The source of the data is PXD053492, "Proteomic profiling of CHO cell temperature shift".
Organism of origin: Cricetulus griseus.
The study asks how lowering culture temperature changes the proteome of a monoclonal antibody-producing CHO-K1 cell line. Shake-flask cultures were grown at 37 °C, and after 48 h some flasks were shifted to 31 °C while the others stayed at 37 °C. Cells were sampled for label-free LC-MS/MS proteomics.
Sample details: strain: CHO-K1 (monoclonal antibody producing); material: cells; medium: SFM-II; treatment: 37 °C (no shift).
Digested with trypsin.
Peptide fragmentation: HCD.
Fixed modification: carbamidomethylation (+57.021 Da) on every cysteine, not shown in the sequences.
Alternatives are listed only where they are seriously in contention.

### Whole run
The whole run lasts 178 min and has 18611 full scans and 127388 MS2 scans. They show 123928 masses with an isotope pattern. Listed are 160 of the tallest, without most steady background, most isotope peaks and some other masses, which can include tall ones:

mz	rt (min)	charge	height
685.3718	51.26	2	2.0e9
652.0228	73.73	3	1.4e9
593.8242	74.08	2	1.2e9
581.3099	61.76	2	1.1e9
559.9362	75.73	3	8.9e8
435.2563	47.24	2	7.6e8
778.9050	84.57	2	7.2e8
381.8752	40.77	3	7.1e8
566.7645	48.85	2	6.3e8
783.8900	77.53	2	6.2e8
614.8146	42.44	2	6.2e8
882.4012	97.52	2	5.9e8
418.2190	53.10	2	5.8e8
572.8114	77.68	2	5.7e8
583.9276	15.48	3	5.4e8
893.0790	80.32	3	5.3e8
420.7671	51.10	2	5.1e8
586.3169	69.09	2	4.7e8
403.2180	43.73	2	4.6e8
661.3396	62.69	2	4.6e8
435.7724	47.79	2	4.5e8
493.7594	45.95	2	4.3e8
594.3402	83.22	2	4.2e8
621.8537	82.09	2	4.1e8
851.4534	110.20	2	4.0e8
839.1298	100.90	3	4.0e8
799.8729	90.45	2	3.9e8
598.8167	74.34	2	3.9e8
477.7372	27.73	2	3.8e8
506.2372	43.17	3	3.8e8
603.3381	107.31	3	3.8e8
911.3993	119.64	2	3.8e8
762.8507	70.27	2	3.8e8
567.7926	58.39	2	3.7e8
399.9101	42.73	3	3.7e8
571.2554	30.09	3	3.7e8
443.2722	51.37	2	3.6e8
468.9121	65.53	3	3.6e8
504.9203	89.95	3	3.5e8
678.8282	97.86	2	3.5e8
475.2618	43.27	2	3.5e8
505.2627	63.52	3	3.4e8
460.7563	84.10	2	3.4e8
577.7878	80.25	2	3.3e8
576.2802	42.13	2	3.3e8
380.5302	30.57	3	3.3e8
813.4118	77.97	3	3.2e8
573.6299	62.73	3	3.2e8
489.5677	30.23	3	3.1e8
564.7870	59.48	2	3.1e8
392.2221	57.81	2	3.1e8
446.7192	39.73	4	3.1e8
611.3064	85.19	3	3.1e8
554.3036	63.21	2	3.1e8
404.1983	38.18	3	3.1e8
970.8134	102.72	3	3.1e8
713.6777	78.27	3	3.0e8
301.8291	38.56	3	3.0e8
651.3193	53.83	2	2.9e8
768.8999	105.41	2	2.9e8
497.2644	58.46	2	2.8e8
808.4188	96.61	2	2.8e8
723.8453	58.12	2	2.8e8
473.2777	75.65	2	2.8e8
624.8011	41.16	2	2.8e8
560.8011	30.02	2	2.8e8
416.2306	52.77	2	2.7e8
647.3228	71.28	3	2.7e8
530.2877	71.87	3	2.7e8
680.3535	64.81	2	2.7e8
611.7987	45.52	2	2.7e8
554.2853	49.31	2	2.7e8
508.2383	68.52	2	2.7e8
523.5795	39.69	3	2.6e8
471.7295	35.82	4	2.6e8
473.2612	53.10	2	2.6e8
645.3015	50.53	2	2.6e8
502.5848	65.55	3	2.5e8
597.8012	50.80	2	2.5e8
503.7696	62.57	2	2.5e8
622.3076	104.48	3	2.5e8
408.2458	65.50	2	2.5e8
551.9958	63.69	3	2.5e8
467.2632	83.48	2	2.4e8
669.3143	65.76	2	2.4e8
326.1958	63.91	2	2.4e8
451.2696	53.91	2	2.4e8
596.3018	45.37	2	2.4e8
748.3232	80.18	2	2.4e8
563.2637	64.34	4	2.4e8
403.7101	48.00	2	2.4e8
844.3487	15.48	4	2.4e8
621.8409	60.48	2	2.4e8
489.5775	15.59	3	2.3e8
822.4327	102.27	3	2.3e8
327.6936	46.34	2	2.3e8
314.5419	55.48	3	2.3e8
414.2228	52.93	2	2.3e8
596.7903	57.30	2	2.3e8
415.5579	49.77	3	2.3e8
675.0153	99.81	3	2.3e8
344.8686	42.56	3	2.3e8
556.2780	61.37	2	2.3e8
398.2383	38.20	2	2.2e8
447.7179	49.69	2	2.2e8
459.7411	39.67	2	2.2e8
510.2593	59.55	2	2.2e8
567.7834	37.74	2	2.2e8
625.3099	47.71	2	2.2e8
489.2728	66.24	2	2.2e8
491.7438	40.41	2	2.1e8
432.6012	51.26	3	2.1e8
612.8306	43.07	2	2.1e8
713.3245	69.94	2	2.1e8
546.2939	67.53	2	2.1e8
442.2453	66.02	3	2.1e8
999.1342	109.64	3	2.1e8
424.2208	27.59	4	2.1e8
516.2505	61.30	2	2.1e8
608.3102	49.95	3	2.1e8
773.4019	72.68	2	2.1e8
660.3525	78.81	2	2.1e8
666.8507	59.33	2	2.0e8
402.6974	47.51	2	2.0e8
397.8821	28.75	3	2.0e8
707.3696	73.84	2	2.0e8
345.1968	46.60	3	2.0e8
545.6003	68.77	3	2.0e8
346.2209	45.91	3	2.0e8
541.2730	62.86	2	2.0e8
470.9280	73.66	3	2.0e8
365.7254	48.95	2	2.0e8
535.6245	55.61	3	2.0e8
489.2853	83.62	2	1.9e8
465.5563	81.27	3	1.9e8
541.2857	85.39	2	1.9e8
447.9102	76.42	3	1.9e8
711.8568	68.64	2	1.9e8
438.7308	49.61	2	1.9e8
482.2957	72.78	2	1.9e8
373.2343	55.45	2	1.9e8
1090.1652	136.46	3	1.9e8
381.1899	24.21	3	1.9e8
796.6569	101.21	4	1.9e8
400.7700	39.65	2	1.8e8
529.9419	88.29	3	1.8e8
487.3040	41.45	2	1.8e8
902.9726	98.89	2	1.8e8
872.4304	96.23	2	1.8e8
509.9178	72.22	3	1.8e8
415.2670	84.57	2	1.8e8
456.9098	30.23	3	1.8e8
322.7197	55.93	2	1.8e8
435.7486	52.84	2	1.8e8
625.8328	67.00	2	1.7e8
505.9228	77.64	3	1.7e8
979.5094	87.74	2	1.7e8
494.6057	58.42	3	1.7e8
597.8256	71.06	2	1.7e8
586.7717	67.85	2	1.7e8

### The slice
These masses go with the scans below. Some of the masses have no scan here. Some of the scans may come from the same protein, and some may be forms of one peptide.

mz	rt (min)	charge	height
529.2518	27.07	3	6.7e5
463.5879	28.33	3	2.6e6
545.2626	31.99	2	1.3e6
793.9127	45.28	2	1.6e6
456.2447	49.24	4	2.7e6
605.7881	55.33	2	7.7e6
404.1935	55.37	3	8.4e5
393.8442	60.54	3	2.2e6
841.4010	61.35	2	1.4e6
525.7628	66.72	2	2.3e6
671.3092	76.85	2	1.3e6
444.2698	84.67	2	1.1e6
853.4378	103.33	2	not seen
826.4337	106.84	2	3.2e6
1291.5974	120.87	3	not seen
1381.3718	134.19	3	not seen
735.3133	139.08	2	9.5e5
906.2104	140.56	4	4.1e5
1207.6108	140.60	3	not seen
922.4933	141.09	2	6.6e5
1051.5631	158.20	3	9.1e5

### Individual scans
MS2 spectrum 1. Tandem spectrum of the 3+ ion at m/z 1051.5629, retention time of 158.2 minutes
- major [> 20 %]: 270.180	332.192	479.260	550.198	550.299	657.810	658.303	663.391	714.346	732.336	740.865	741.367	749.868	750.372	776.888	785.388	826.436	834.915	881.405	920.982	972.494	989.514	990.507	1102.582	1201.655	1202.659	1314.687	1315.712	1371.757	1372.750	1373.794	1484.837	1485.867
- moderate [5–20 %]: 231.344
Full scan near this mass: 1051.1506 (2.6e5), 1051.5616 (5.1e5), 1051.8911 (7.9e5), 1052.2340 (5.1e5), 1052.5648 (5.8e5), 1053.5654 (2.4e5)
Possible identities:
1) GTWNGPWVSTEVLAAVIGIVIYYLAFNAK, highly likely
Protein: Translocon-associated protein subunit delta (I79_013967, G3HSW8)
Identified fragments:
332.192  y3
479.260  y4
550.299  y5
663.391  y6
826.436  y7
989.514  y8
1102.582  y9
1201.655  y10
1371.757  y12
1484.837  y13
972.494  y8-NH3
881.405  b8-NH3
270.180  internal VIG
1202.659  y10 isotope
1372.750  y12 isotope

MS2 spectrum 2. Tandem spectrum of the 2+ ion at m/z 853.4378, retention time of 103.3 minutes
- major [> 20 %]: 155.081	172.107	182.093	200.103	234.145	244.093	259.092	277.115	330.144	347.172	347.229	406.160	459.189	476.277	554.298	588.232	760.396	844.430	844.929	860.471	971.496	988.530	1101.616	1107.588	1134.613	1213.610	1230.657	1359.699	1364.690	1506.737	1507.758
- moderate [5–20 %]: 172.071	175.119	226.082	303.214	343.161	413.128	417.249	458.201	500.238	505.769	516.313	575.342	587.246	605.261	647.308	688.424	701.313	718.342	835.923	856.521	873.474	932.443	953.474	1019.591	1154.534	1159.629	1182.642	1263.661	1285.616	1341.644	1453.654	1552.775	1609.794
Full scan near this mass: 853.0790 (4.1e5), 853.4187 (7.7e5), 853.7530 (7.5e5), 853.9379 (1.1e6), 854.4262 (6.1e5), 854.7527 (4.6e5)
Possible identities:
1) QAFEELQGDLVELSK, almost certain
Protein: Pumilio homolog 3 (Pum3, A0A9J7GRI4)
Identified fragments:
234.145  y2
347.229  y3
476.277  y4
575.342  y5
688.424  y6
860.471  y8
988.530  y9
1101.616  y10
1230.657  y11
1359.699  y12
200.103  b2
347.172  b3
605.261  b5
718.342  b6
971.496  y9-NH3
182.093  b2-H2O
330.144  b3-NH3
458.201  b4-H2O
459.189  b4-NH3
587.246  b5-H2O
588.232  b5-NH3
701.313  b6-NH3
1341.644  b12-H2O
172.107  a2
844.430  precursor-H2O^2
844.929  precursor-NH3^2
259.092  internal EE
406.160  internal FEE
500.238  internal EELQ

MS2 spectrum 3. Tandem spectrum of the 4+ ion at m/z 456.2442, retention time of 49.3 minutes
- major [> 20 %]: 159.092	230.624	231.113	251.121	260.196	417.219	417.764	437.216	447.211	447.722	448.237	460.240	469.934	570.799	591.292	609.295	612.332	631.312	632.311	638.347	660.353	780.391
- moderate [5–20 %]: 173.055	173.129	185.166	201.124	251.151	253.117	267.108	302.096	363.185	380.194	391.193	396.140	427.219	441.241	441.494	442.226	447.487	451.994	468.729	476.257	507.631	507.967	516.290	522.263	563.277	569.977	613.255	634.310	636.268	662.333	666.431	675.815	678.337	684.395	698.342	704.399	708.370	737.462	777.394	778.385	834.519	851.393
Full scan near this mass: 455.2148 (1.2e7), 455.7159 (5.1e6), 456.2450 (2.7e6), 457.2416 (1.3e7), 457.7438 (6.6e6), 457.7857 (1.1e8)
Possible identities:
1) DGELHVAEHPAGHLVLK, almost certain
Protein: Pumilio homolog 3 (Pum3, A0A9J7GRI4)
Identified fragments:
260.196  y2
666.431  y6
737.462  y7
834.519  y8
417.764  y8^2
704.399  y13^2
469.934  y13^3
507.631  y14^3
173.055  b2
302.096  b3
851.393  b8
675.815  b13^2
451.994  precursor-NH3^4
507.967  y14^3 isotope
Further peaks fit a co-eluting peptide: MFDVGGQR/2 at m/z 455.21, with y4 417.219, y5 516.290, y6 631.312, y7 778.385

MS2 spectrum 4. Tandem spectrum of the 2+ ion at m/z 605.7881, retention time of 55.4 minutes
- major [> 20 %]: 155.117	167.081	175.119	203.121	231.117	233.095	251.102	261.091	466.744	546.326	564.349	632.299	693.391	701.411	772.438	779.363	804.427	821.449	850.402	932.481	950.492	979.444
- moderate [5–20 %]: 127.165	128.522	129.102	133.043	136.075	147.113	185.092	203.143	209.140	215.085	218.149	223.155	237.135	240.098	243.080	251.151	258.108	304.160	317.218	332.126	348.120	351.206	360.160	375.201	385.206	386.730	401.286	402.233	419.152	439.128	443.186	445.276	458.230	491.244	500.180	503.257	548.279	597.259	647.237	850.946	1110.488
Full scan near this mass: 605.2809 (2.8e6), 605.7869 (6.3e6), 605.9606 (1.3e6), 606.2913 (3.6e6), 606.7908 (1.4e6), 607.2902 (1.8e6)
Possible identities:
1) EMEQFTQVAK, almost certain
Protein: NADH dehydrogenase [ubiquinone] 1 beta subcomplex subunit 10 (Ndufb10, G3HBP7)
Identified fragments:
147.113  y1
218.149  y2
317.218  y3
445.276  y4
546.326  y5
693.391  y6
821.449  y7
950.492  y8
261.091  b2
129.102  y1-H2O
804.427  y7-NH3
932.481  y8-H2O
466.744  y8-H2O^2
243.080  b2-H2O
500.180  b4-H2O
233.095  a2
Further peaks fit a co-eluting peptide: DYCAHYLIR/2 at m/z 605.78, with y1 175.119, y3 401.286, b3 439.128, y4 564.349, y5 701.411

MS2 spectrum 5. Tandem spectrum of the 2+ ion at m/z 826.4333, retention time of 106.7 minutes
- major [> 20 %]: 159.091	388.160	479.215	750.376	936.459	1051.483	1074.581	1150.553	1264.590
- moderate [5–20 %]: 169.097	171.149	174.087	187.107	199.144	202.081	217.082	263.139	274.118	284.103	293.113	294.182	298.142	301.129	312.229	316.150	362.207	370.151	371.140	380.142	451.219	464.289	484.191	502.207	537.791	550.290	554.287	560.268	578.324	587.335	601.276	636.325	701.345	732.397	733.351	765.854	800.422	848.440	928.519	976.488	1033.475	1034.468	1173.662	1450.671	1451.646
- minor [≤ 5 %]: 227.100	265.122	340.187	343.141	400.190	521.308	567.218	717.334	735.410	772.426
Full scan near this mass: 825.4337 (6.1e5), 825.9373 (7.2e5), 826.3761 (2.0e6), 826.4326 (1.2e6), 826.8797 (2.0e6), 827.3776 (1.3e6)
Possible identities:
1) VSEYVPEIVDFVQK, almost certain
Protein: Cysteine--tRNA ligase, cytoplasmic (Cars1, A0A8C2MNF9)
Identified fragments:
521.308  y4
636.325  y5
735.410  y6
1074.581  y9
537.791  y9^2
1173.662  y10
587.335  y10^2
187.107  b2
316.150  b3
479.215  b4
578.324  y10-H2O^2
169.097  b2-H2O
298.142  b3-H2O
560.268  b5-H2O
451.219  a4
340.187  internal PEI
380.142  internal SEY
701.345  internal PEIVDF

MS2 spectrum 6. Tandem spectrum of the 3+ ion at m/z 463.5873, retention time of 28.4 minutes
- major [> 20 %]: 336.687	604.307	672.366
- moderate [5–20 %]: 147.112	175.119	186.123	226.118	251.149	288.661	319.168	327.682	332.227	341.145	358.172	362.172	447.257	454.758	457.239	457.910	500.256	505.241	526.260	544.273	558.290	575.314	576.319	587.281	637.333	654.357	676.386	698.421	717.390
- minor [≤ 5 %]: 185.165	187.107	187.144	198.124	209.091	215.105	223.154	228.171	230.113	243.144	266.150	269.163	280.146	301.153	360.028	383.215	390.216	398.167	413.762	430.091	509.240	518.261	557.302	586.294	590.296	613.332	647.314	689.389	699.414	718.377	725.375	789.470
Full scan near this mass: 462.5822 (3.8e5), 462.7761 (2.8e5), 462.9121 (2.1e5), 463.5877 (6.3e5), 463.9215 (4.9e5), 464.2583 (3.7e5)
Possible identities:
1) NKDVFIPQDGKK, almost certain
Protein: Cysteine--tRNA ligase, cytoplasmic (Cars1, A0A8C2MNF9)
Identified fragments:
147.112  y1
332.227  y3
447.257  y4
575.314  y5
672.366  y6
336.687  y6^2
243.144  b2
358.172  b3
457.239  b4
604.307  b5
717.390  b6
557.302  y5-H2O
558.290  y5-NH3
654.357  y6-H2O
327.682  y6-H2O^2
226.118  b2-NH3
341.145  b3-NH3
586.294  b5-H2O
587.281  b5-NH3
457.910  precursor-NH3^3
186.123  internal GK
301.153  internal DGK
362.172  internal DVF
398.167  internal PQDG
526.260  internal PQDGK

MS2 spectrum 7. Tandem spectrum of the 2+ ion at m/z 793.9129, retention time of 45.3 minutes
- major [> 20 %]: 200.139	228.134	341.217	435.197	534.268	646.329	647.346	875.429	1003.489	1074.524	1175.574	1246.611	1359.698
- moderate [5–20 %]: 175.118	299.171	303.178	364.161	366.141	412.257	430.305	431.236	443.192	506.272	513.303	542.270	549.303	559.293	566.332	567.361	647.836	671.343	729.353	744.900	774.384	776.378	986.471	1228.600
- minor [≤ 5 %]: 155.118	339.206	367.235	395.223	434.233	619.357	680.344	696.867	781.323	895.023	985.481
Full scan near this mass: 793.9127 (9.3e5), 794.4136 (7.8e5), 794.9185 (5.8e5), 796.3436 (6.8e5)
Possible identities:
1) NLIATAQTQSQQQR, almost certain
Protein: STAGA complex 65 subunit gamma (Supt7l, G3GW96)
Identified fragments:
175.118  y1
303.178  y2
431.236  y3
559.293  y4
646.329  y5
774.384  y6
875.429  y7
1003.489  y8
1074.524  y9
1175.574  y10
1246.611  y11
1359.698  y12
680.344  y12^2
228.134  b2
341.217  b3
412.257  b4
513.303  b5
542.270  y4-NH3
985.481  y8-H2O
986.471  y8-NH3
1228.600  y11-H2O
671.343  y12-H2O^2
395.223  b4-NH3
566.332  b6-H2O
200.139  a2

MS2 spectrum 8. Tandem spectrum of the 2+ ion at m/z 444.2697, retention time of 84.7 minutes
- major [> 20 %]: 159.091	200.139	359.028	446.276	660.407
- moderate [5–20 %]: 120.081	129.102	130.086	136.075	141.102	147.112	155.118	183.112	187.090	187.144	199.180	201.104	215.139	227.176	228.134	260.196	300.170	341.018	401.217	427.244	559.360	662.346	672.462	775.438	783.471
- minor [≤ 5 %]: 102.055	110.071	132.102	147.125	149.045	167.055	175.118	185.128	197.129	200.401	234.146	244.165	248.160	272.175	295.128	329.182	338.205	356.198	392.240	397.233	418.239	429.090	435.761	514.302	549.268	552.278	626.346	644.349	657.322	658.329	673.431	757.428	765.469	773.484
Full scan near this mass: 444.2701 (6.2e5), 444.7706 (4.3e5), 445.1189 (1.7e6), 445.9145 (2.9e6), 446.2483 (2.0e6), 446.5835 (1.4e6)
Possible identities:
1) NITLWLK, almost certain
Protein: Crooked neck-like protein 1 (Crnkl1, G3GVV2)
Identified fragments:
147.112  y1
260.196  y2
446.276  y3
559.360  y4
660.407  y5
773.484  y6
228.134  b2
329.182  b3
129.102  y1-H2O
130.086  y1-NH3
200.139  a2
435.761  precursor-NH3^2
187.144  internal IT-CO
197.129  internal IT-H2O
215.139  internal IT
272.175  internal LW-CO
300.170  internal LW
401.217  internal TLW
514.302  internal ITLW
159.091  imm(W)

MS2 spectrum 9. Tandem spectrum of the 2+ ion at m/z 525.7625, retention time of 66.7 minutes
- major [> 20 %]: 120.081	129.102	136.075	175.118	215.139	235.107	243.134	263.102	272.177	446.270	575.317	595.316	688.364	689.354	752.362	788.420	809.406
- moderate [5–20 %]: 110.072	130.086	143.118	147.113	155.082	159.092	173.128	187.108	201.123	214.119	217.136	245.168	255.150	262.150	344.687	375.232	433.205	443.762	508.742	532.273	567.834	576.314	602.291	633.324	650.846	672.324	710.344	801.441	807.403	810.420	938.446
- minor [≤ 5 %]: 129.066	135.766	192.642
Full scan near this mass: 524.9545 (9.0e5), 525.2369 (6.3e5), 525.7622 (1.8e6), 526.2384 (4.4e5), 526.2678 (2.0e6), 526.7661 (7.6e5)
Possible identities:
1) DFVNEAISR, almost certain
Protein: 5-cytosine rRNA methyltransferase NSUN4 (Nsun4, G3GYM9)
Identified fragments:
175.118  y1
262.150  y2
375.232  y3
446.270  y4
575.317  y5
689.354  y6
788.420  y7
263.102  b2
672.324  y6-NH3
235.107  a2
173.128  internal IS-CO
201.123  internal IS
214.119  internal VN
120.081  imm(F)

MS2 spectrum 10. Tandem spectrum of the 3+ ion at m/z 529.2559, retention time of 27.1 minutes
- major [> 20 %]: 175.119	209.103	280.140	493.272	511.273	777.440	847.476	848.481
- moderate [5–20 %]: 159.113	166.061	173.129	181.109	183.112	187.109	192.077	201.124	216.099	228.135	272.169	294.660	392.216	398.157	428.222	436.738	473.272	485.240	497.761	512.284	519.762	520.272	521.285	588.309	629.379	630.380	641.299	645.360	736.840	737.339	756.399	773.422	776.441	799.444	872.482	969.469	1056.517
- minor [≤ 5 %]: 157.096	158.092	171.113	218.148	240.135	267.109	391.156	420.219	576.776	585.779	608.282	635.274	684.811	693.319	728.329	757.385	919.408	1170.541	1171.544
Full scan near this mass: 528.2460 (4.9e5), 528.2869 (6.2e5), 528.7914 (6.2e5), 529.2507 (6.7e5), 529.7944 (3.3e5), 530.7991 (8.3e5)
Possible identities:
1) ISSQNSPDDHLSSAK, highly likely
Protein: Cell division cycle-associated protein 2 isoform X1 (Cdca2, A0A9J7J9D0)
Identified fragments:
218.148  y2
392.216  y4
757.385  y7
969.469  y9
485.240  y9^2
1056.517  y10
1170.541  y11
585.779  y11^2
693.319  y13^2
736.840  y14^2
201.124  b2
641.299  b12^2
684.811  b13^2
576.776  y11-H2O^2
728.329  y14-NH3^2
183.112  b2-H2O
173.129  a2
737.339  y14^2 isotope
1171.544  y11 isotope

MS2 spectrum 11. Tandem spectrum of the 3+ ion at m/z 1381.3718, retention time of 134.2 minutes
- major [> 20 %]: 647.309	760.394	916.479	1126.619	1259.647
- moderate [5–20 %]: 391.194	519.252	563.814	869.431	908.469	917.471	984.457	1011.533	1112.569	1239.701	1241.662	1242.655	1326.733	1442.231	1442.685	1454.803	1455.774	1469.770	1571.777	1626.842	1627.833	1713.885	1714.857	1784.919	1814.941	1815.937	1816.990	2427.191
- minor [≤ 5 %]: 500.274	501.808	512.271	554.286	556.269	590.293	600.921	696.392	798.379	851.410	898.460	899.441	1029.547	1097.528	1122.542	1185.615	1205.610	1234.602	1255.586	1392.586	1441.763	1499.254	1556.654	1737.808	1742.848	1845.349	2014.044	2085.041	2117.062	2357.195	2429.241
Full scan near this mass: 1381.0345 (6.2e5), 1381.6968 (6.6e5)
Possible identities:
1) IKEEPVSDITFPISEELEADLASGDQSLPIGVLGAQSER at M+2, highly likely
Protein: STAGA complex 65 subunit gamma (Supt7l, G3GW96)
Identified fragments:
391.194  y3
519.252  y4
590.293  y5
647.309  y6
760.394  y7
916.479  y9
1126.619  y11
563.814  y11^2
1239.701  y12
1326.733  y13
1454.803  y14
1626.842  y16
1713.885  y17
1784.919  y18
2014.044  y38^2
500.274  b4
696.392  b6
898.460  b8
1011.533  b9
1112.569  b10
1259.647  b11
1469.770  b13
1814.941  b16
2427.191  b22
899.441  y9-NH3
1241.662  b11-H2O
1205.610  b22-NH3^2
1442.685  b27-NH3^2
1499.254  b28-NH3^2
512.271  internal PVSDI
1242.655  b11-H2O isotope
1627.833  y16 isotope
1815.937  b16 isotope

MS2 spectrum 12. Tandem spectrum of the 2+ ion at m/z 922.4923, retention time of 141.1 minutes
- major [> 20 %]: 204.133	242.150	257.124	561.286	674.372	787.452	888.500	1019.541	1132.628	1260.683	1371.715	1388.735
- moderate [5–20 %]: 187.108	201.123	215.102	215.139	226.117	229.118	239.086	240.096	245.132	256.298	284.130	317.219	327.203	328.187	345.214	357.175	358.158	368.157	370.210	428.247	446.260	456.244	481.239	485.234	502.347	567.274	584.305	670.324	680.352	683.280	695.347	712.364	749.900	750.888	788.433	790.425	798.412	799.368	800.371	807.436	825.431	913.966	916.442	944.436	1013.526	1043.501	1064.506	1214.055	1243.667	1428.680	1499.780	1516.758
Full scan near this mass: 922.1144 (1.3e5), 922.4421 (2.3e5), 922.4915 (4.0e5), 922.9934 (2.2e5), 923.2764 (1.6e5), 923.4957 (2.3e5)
Possible identities:
1) VDLQQQIMTILDELGK, almost certain
Protein: Alpha-tubulin N-acetyltransferase 1 (Atat1, A0A9J7H757)
Identified fragments:
204.133  y2
317.219  y3
446.260  y4
561.286  y5
674.372  y6
787.452  y7
888.500  y8
1019.541  y9
1132.628  y10
1260.683  y11
1388.735  y12
215.102  b2
328.187  b3
456.244  b4
584.305  b5
712.364  b6
428.247  y4-H2O
1243.667  y11-NH3
1371.715  y12-NH3
1499.780  y13-NH3
749.900  y13-H2O^2
567.274  b5-NH3
807.436  b7-H2O
187.108  a2
913.966  precursor-NH3^2
201.123  internal DL-CO
215.139  internal TI
229.118  internal DL
242.150  internal LQ
245.132  internal IM
257.124  internal QQ
357.175  internal DLQ
358.158  internal LDE
370.210  internal LQQ
485.234  internal DLQQ

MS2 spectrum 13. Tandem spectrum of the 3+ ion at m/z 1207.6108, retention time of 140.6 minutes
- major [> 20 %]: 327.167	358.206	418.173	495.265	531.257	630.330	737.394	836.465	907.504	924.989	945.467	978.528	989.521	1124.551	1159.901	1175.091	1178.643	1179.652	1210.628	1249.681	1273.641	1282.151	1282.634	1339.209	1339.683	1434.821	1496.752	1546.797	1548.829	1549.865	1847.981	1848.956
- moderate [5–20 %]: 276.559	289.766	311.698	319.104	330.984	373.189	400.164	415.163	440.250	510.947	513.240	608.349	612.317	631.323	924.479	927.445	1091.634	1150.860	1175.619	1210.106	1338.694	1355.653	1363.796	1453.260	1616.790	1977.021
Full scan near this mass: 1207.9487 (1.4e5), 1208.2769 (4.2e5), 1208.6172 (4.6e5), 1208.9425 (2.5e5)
Possible identities:
1) SACVLVSDILGSATGDVQPAMDAIASLAAVELHPGGK, almost certain
Protein: Pumilio homolog 3 (Pum3, A0A9J7GRI4)
Identified fragments:
358.206  y4
495.265  y5
608.349  y6
737.394  y7
836.465  y8
907.504  y9
978.528  y10
1091.634  y11
1178.643  y12
1249.681  y13
1548.829  y16
1847.981  y19
924.479  y19^2
1210.106  y25^2
1282.151  y27^2
1338.694  y28^2
319.104  b3
418.173  b4
531.257  b5
630.330  b6
945.467  b9
1273.641  b13
400.164  b4-H2O
513.240  b5-H2O
612.317  b6-H2O
927.445  b9-H2O
373.189  internal CVL
415.163  internal PAMD
1179.652  y12 isotope

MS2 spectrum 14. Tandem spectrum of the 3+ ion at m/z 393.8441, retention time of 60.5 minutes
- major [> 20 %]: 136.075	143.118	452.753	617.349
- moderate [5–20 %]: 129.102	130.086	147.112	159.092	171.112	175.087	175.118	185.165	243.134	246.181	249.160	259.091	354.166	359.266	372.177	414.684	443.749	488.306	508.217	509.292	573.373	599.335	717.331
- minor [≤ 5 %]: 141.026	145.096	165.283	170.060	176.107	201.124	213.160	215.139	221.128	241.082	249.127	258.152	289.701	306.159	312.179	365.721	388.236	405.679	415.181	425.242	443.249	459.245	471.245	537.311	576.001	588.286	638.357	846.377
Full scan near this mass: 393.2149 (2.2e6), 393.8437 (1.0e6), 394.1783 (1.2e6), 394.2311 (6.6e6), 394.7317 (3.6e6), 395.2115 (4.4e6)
Possible identities:
1) FWEEEFHR, highly likely
Protein: Cysteine--tRNA ligase, cytoplasmic (Cars1, A0A8C2MNF9)
Identified fragments:
175.118  y1
312.179  y2
459.245  y3
588.286  y4
717.331  y5
846.377  y6
414.684  y6-H2O^2
415.181  y6-NH3^2
508.217  y7-NH3^2
306.159  a2
159.092  imm(W)

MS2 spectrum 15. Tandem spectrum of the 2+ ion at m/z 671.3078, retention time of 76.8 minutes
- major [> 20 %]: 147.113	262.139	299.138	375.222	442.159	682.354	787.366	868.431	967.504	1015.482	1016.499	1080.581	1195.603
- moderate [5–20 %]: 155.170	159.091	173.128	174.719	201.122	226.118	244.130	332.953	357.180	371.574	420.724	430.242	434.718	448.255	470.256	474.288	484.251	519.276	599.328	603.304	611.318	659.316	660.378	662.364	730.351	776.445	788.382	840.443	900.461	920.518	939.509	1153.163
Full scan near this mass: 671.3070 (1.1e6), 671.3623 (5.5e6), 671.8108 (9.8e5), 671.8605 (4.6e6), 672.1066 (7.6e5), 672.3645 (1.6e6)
Possible identities:
1) YYDLGAYYSAR, almost certain
Protein: NADH dehydrogenase [ubiquinone] 1 beta subcomplex subunit 10 (Ndufb10, G3HBP7)
Identified fragments:
659.316  y5
730.351  y6
787.366  y7
900.461  y8
1015.482  y9
442.159  b3
299.138  a2

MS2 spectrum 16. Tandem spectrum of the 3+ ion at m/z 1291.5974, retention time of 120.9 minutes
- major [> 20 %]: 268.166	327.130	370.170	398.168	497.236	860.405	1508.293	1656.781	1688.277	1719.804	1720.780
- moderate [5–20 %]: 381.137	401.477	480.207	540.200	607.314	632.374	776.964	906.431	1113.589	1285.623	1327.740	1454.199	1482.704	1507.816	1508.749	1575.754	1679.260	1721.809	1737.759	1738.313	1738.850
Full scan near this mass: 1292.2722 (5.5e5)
Possible identities:
1) DNPAVPENAGPPSHIIGDEEIPENCLEQLEMGFPR at M+1, about even
2) DNPAVPEN(deam)AGPPSHIIGDEEIPENCLEQLEMGFPR, less likely
The 1 Da shift has two readings: isotope or deamidation.
Protein: Leucine-rich repeat-containing protein 41 (Lrrc41, A0A8C2LP92), if the peptide is right
Identified fragments (top candidate):
607.314  y5
1719.804  y14
860.405  y14^2
1454.199  y25^2
1482.704  y26^2
1688.277  y30^2
327.130  b3
398.168  b4
497.236  b5
1679.260  y30-H2O^2
381.137  b4-NH3
480.207  b5-NH3
268.166  internal PAV

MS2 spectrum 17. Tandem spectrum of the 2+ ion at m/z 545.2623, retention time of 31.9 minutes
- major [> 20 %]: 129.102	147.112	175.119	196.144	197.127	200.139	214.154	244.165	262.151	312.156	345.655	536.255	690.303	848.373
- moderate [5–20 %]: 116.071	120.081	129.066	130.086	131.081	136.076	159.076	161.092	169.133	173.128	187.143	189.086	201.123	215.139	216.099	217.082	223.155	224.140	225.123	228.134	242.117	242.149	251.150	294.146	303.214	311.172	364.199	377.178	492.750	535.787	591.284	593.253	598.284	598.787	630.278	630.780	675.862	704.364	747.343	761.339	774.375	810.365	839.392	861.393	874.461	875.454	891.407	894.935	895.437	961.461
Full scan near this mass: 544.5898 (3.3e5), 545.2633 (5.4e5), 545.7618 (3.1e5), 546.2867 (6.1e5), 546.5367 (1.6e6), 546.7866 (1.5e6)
Possible identities:
1) QLSAPTDDSR, almost certain
Protein: Cysteine--tRNA ligase, cytoplasmic (Cars1, A0A8C2MNF9)
Identified fragments:
175.119  y1
262.151  y2
377.178  y3
593.253  y5
690.303  y6
345.655  y6^2
761.339  y7
848.373  y8
961.461  y9
242.149  b2
224.140  b2-H2O
225.123  b2-NH3
311.172  b3-H2O
312.156  b3-NH3
810.365  b8-H2O
214.154  a2
536.255  precursor-H2O^2
131.081  internal SA-CO
159.076  internal SA
173.128  internal LS-CO
189.086  internal TD-CO
201.123  internal LS
217.082  internal TD

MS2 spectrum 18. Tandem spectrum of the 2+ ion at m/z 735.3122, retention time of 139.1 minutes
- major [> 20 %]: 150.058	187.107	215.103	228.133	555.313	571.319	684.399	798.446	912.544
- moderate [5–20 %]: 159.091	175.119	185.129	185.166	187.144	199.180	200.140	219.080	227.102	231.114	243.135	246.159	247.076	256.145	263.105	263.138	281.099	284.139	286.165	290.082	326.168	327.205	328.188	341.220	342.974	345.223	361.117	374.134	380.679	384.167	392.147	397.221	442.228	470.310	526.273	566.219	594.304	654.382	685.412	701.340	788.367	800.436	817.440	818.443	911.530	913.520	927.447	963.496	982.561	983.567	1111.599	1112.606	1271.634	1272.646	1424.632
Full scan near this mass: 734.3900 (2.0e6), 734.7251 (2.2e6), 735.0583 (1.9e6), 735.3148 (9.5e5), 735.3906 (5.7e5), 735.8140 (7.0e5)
Possible identities: not identified
Several fragments fit a peptide of similar m/z: DVLNLVYLCEALNLPEVAR/3 at m/z 734.39, with y1 175.119, b2 215.103, b3 328.188, y3 345.223, b4 442.228, b5 555.313, y5 571.319, b6 654.382, y6 684.399, y7 798.446, b7 817.440, y8 911.530, y11 1271.634

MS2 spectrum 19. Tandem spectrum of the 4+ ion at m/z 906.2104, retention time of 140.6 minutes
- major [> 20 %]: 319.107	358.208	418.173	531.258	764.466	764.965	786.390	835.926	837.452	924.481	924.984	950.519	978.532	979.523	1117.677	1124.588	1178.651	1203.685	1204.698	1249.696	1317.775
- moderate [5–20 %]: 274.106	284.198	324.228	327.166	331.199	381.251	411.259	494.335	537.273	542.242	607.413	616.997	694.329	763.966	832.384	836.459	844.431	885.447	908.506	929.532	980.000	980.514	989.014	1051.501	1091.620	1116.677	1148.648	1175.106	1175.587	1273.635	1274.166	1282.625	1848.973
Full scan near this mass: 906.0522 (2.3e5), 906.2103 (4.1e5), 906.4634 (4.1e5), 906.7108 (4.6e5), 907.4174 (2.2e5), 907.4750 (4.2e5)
Possible identities:
1) SACVLVSDILGSATGDVQPAMDAIASLAAVELHPGGK at M+1, about even
2) SACVLVSDILGSATGDVQ(deam)PAMDAIASLAAVELHPGGK, less likely
The 1 Da shift has two readings: isotope or deamidation.
Protein: Pumilio homolog 3 (Pum3, A0A9J7GRI4)
Identified fragments (top candidate):
358.208  y4
836.459  y8
978.532  y10
1091.620  y11
1178.651  y12
1249.696  y13
924.481  y19^2
319.107  b3
418.173  b4
531.258  b5
832.384  b8
1273.635  b13
980.000  y20-NH3^2
284.198  internal ILG
924.984  y19^2 isotope

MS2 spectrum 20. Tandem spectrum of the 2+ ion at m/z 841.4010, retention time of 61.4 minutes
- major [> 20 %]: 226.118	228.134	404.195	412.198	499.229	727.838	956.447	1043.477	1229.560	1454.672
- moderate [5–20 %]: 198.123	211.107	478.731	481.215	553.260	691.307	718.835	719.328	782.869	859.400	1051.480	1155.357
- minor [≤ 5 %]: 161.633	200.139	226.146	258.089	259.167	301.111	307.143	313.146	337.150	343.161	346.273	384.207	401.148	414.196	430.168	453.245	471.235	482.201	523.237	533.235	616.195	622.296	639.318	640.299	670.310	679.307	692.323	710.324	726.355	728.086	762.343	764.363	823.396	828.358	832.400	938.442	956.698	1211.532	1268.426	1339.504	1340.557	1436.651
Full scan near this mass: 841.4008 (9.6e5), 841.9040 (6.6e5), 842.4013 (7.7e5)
Possible identities:
1) VQPQWSPPAGTEPCK, almost certain
Protein: Cysteine--tRNA ligase, cytoplasmic (Cars1, A0A8C2MNF9)
Identified fragments:
307.143  y2
404.195  y3
533.235  y4
691.307  y6
762.343  y7
859.400  y8
956.447  y9
478.731  y9^2
1043.477  y10
1229.560  y11
679.307  y12^2
1454.672  y13
727.838  y13^2
228.134  b2
453.245  b4
639.318  b5
726.355  b6
938.442  y9-H2O
670.310  y12-H2O^2
1436.651  y13-H2O
718.835  y13-H2O^2
719.328  y13-NH3^2
782.869  y14-H2O^2
211.107  b2-NH3
622.296  b5-NH3
200.139  a2
832.400  precursor-H2O^2
198.123  internal QP-CO
226.118  internal QP
258.089  internal PC
412.198  internal PQW
499.229  internal PQWS
553.260  internal PPAGTE

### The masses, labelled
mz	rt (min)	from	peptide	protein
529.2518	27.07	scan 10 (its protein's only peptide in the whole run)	ISSQNSPDDHLSSAK	Cdca2 (rests on one peptide)
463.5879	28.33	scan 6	NKDVFIPQDGKK	Cars1
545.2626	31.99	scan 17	QLSAPTDDSR	Cars1
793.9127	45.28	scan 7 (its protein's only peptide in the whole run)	NLIATAQTQSQQQR	Supt7l (rests on one peptide)
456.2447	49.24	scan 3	DGELHVAEHPAGHLVLK	Pum3
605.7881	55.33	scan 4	EMEQFTQVAK	Ndufb10
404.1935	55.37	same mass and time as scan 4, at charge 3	EMEQFTQVAK	Ndufb10
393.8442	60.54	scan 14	FWEEEFHR	Cars1
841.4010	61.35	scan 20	VQPQWSPPAGTEPCK	Cars1
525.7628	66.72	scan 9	DFVNEAISR	Nsun4
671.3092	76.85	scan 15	YYDLGAYYSAR	Ndufb10
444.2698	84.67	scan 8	NITLWLK	Crnkl1
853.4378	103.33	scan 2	QAFEELQGDLVELSK	Pum3
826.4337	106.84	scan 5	VSEYVPEIVDFVQK	Cars1
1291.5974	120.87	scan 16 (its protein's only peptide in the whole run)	DNPAVPENAGPPSHIIGDEEIPENCLEQLEMGFPR at M+1 (uncertain)	Lrrc41, if the peptide is right (rests on one peptide)
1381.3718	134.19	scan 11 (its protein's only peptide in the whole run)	IKEEPVSDITFPISEELEADLASGDQSLPIGVLGAQSER at M+2	Supt7l (rests on one peptide)
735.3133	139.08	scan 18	unknown	-
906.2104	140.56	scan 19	SACVLVSDILGSATGDVQPAMDAIASLAAVELHPGGK at M+1 (uncertain)	Pum3
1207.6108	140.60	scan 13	SACVLVSDILGSATGDVQPAMDAIASLAAVELHPGGK	Pum3
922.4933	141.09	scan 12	VDLQQQIMTILDELGK	Atat1
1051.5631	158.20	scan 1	GTWNGPWVSTEVLAAVIGIVIYYLAFNAK	Translocon-associated protein subunit delta (G3HSW8)

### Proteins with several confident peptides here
- Scans 2, 3, 13 and 19: 3 peptides of Pumilio homolog 3 (Pum3, A0A9J7GRI4). These scans cover residues 211-225 and 520-573 of its 662 residues.
- Scans 4 and 15: 2 peptides of NADH dehydrogenase [ubiquinone] 1 beta subcomplex subunit 10 (Ndufb10, G3HBP7). These scans cover residues 128-137 and 143-153 of its 176 residues.
- Scans 5, 6, 14, 17 and 20: 5 peptides of Cysteine--tRNA ligase, cytoplasmic (Cars1, A0A8C2MNF9). These scans cover residues 53-62, 97-111, 121-132, 301-308 and 324-337 of its 831 residues.
- Scans 7 and 11: 2 peptides of STAGA complex 65 subunit gamma (Supt7l, G3GW96). These scans cover residues 76-89 and 273-311 of its 412 residues.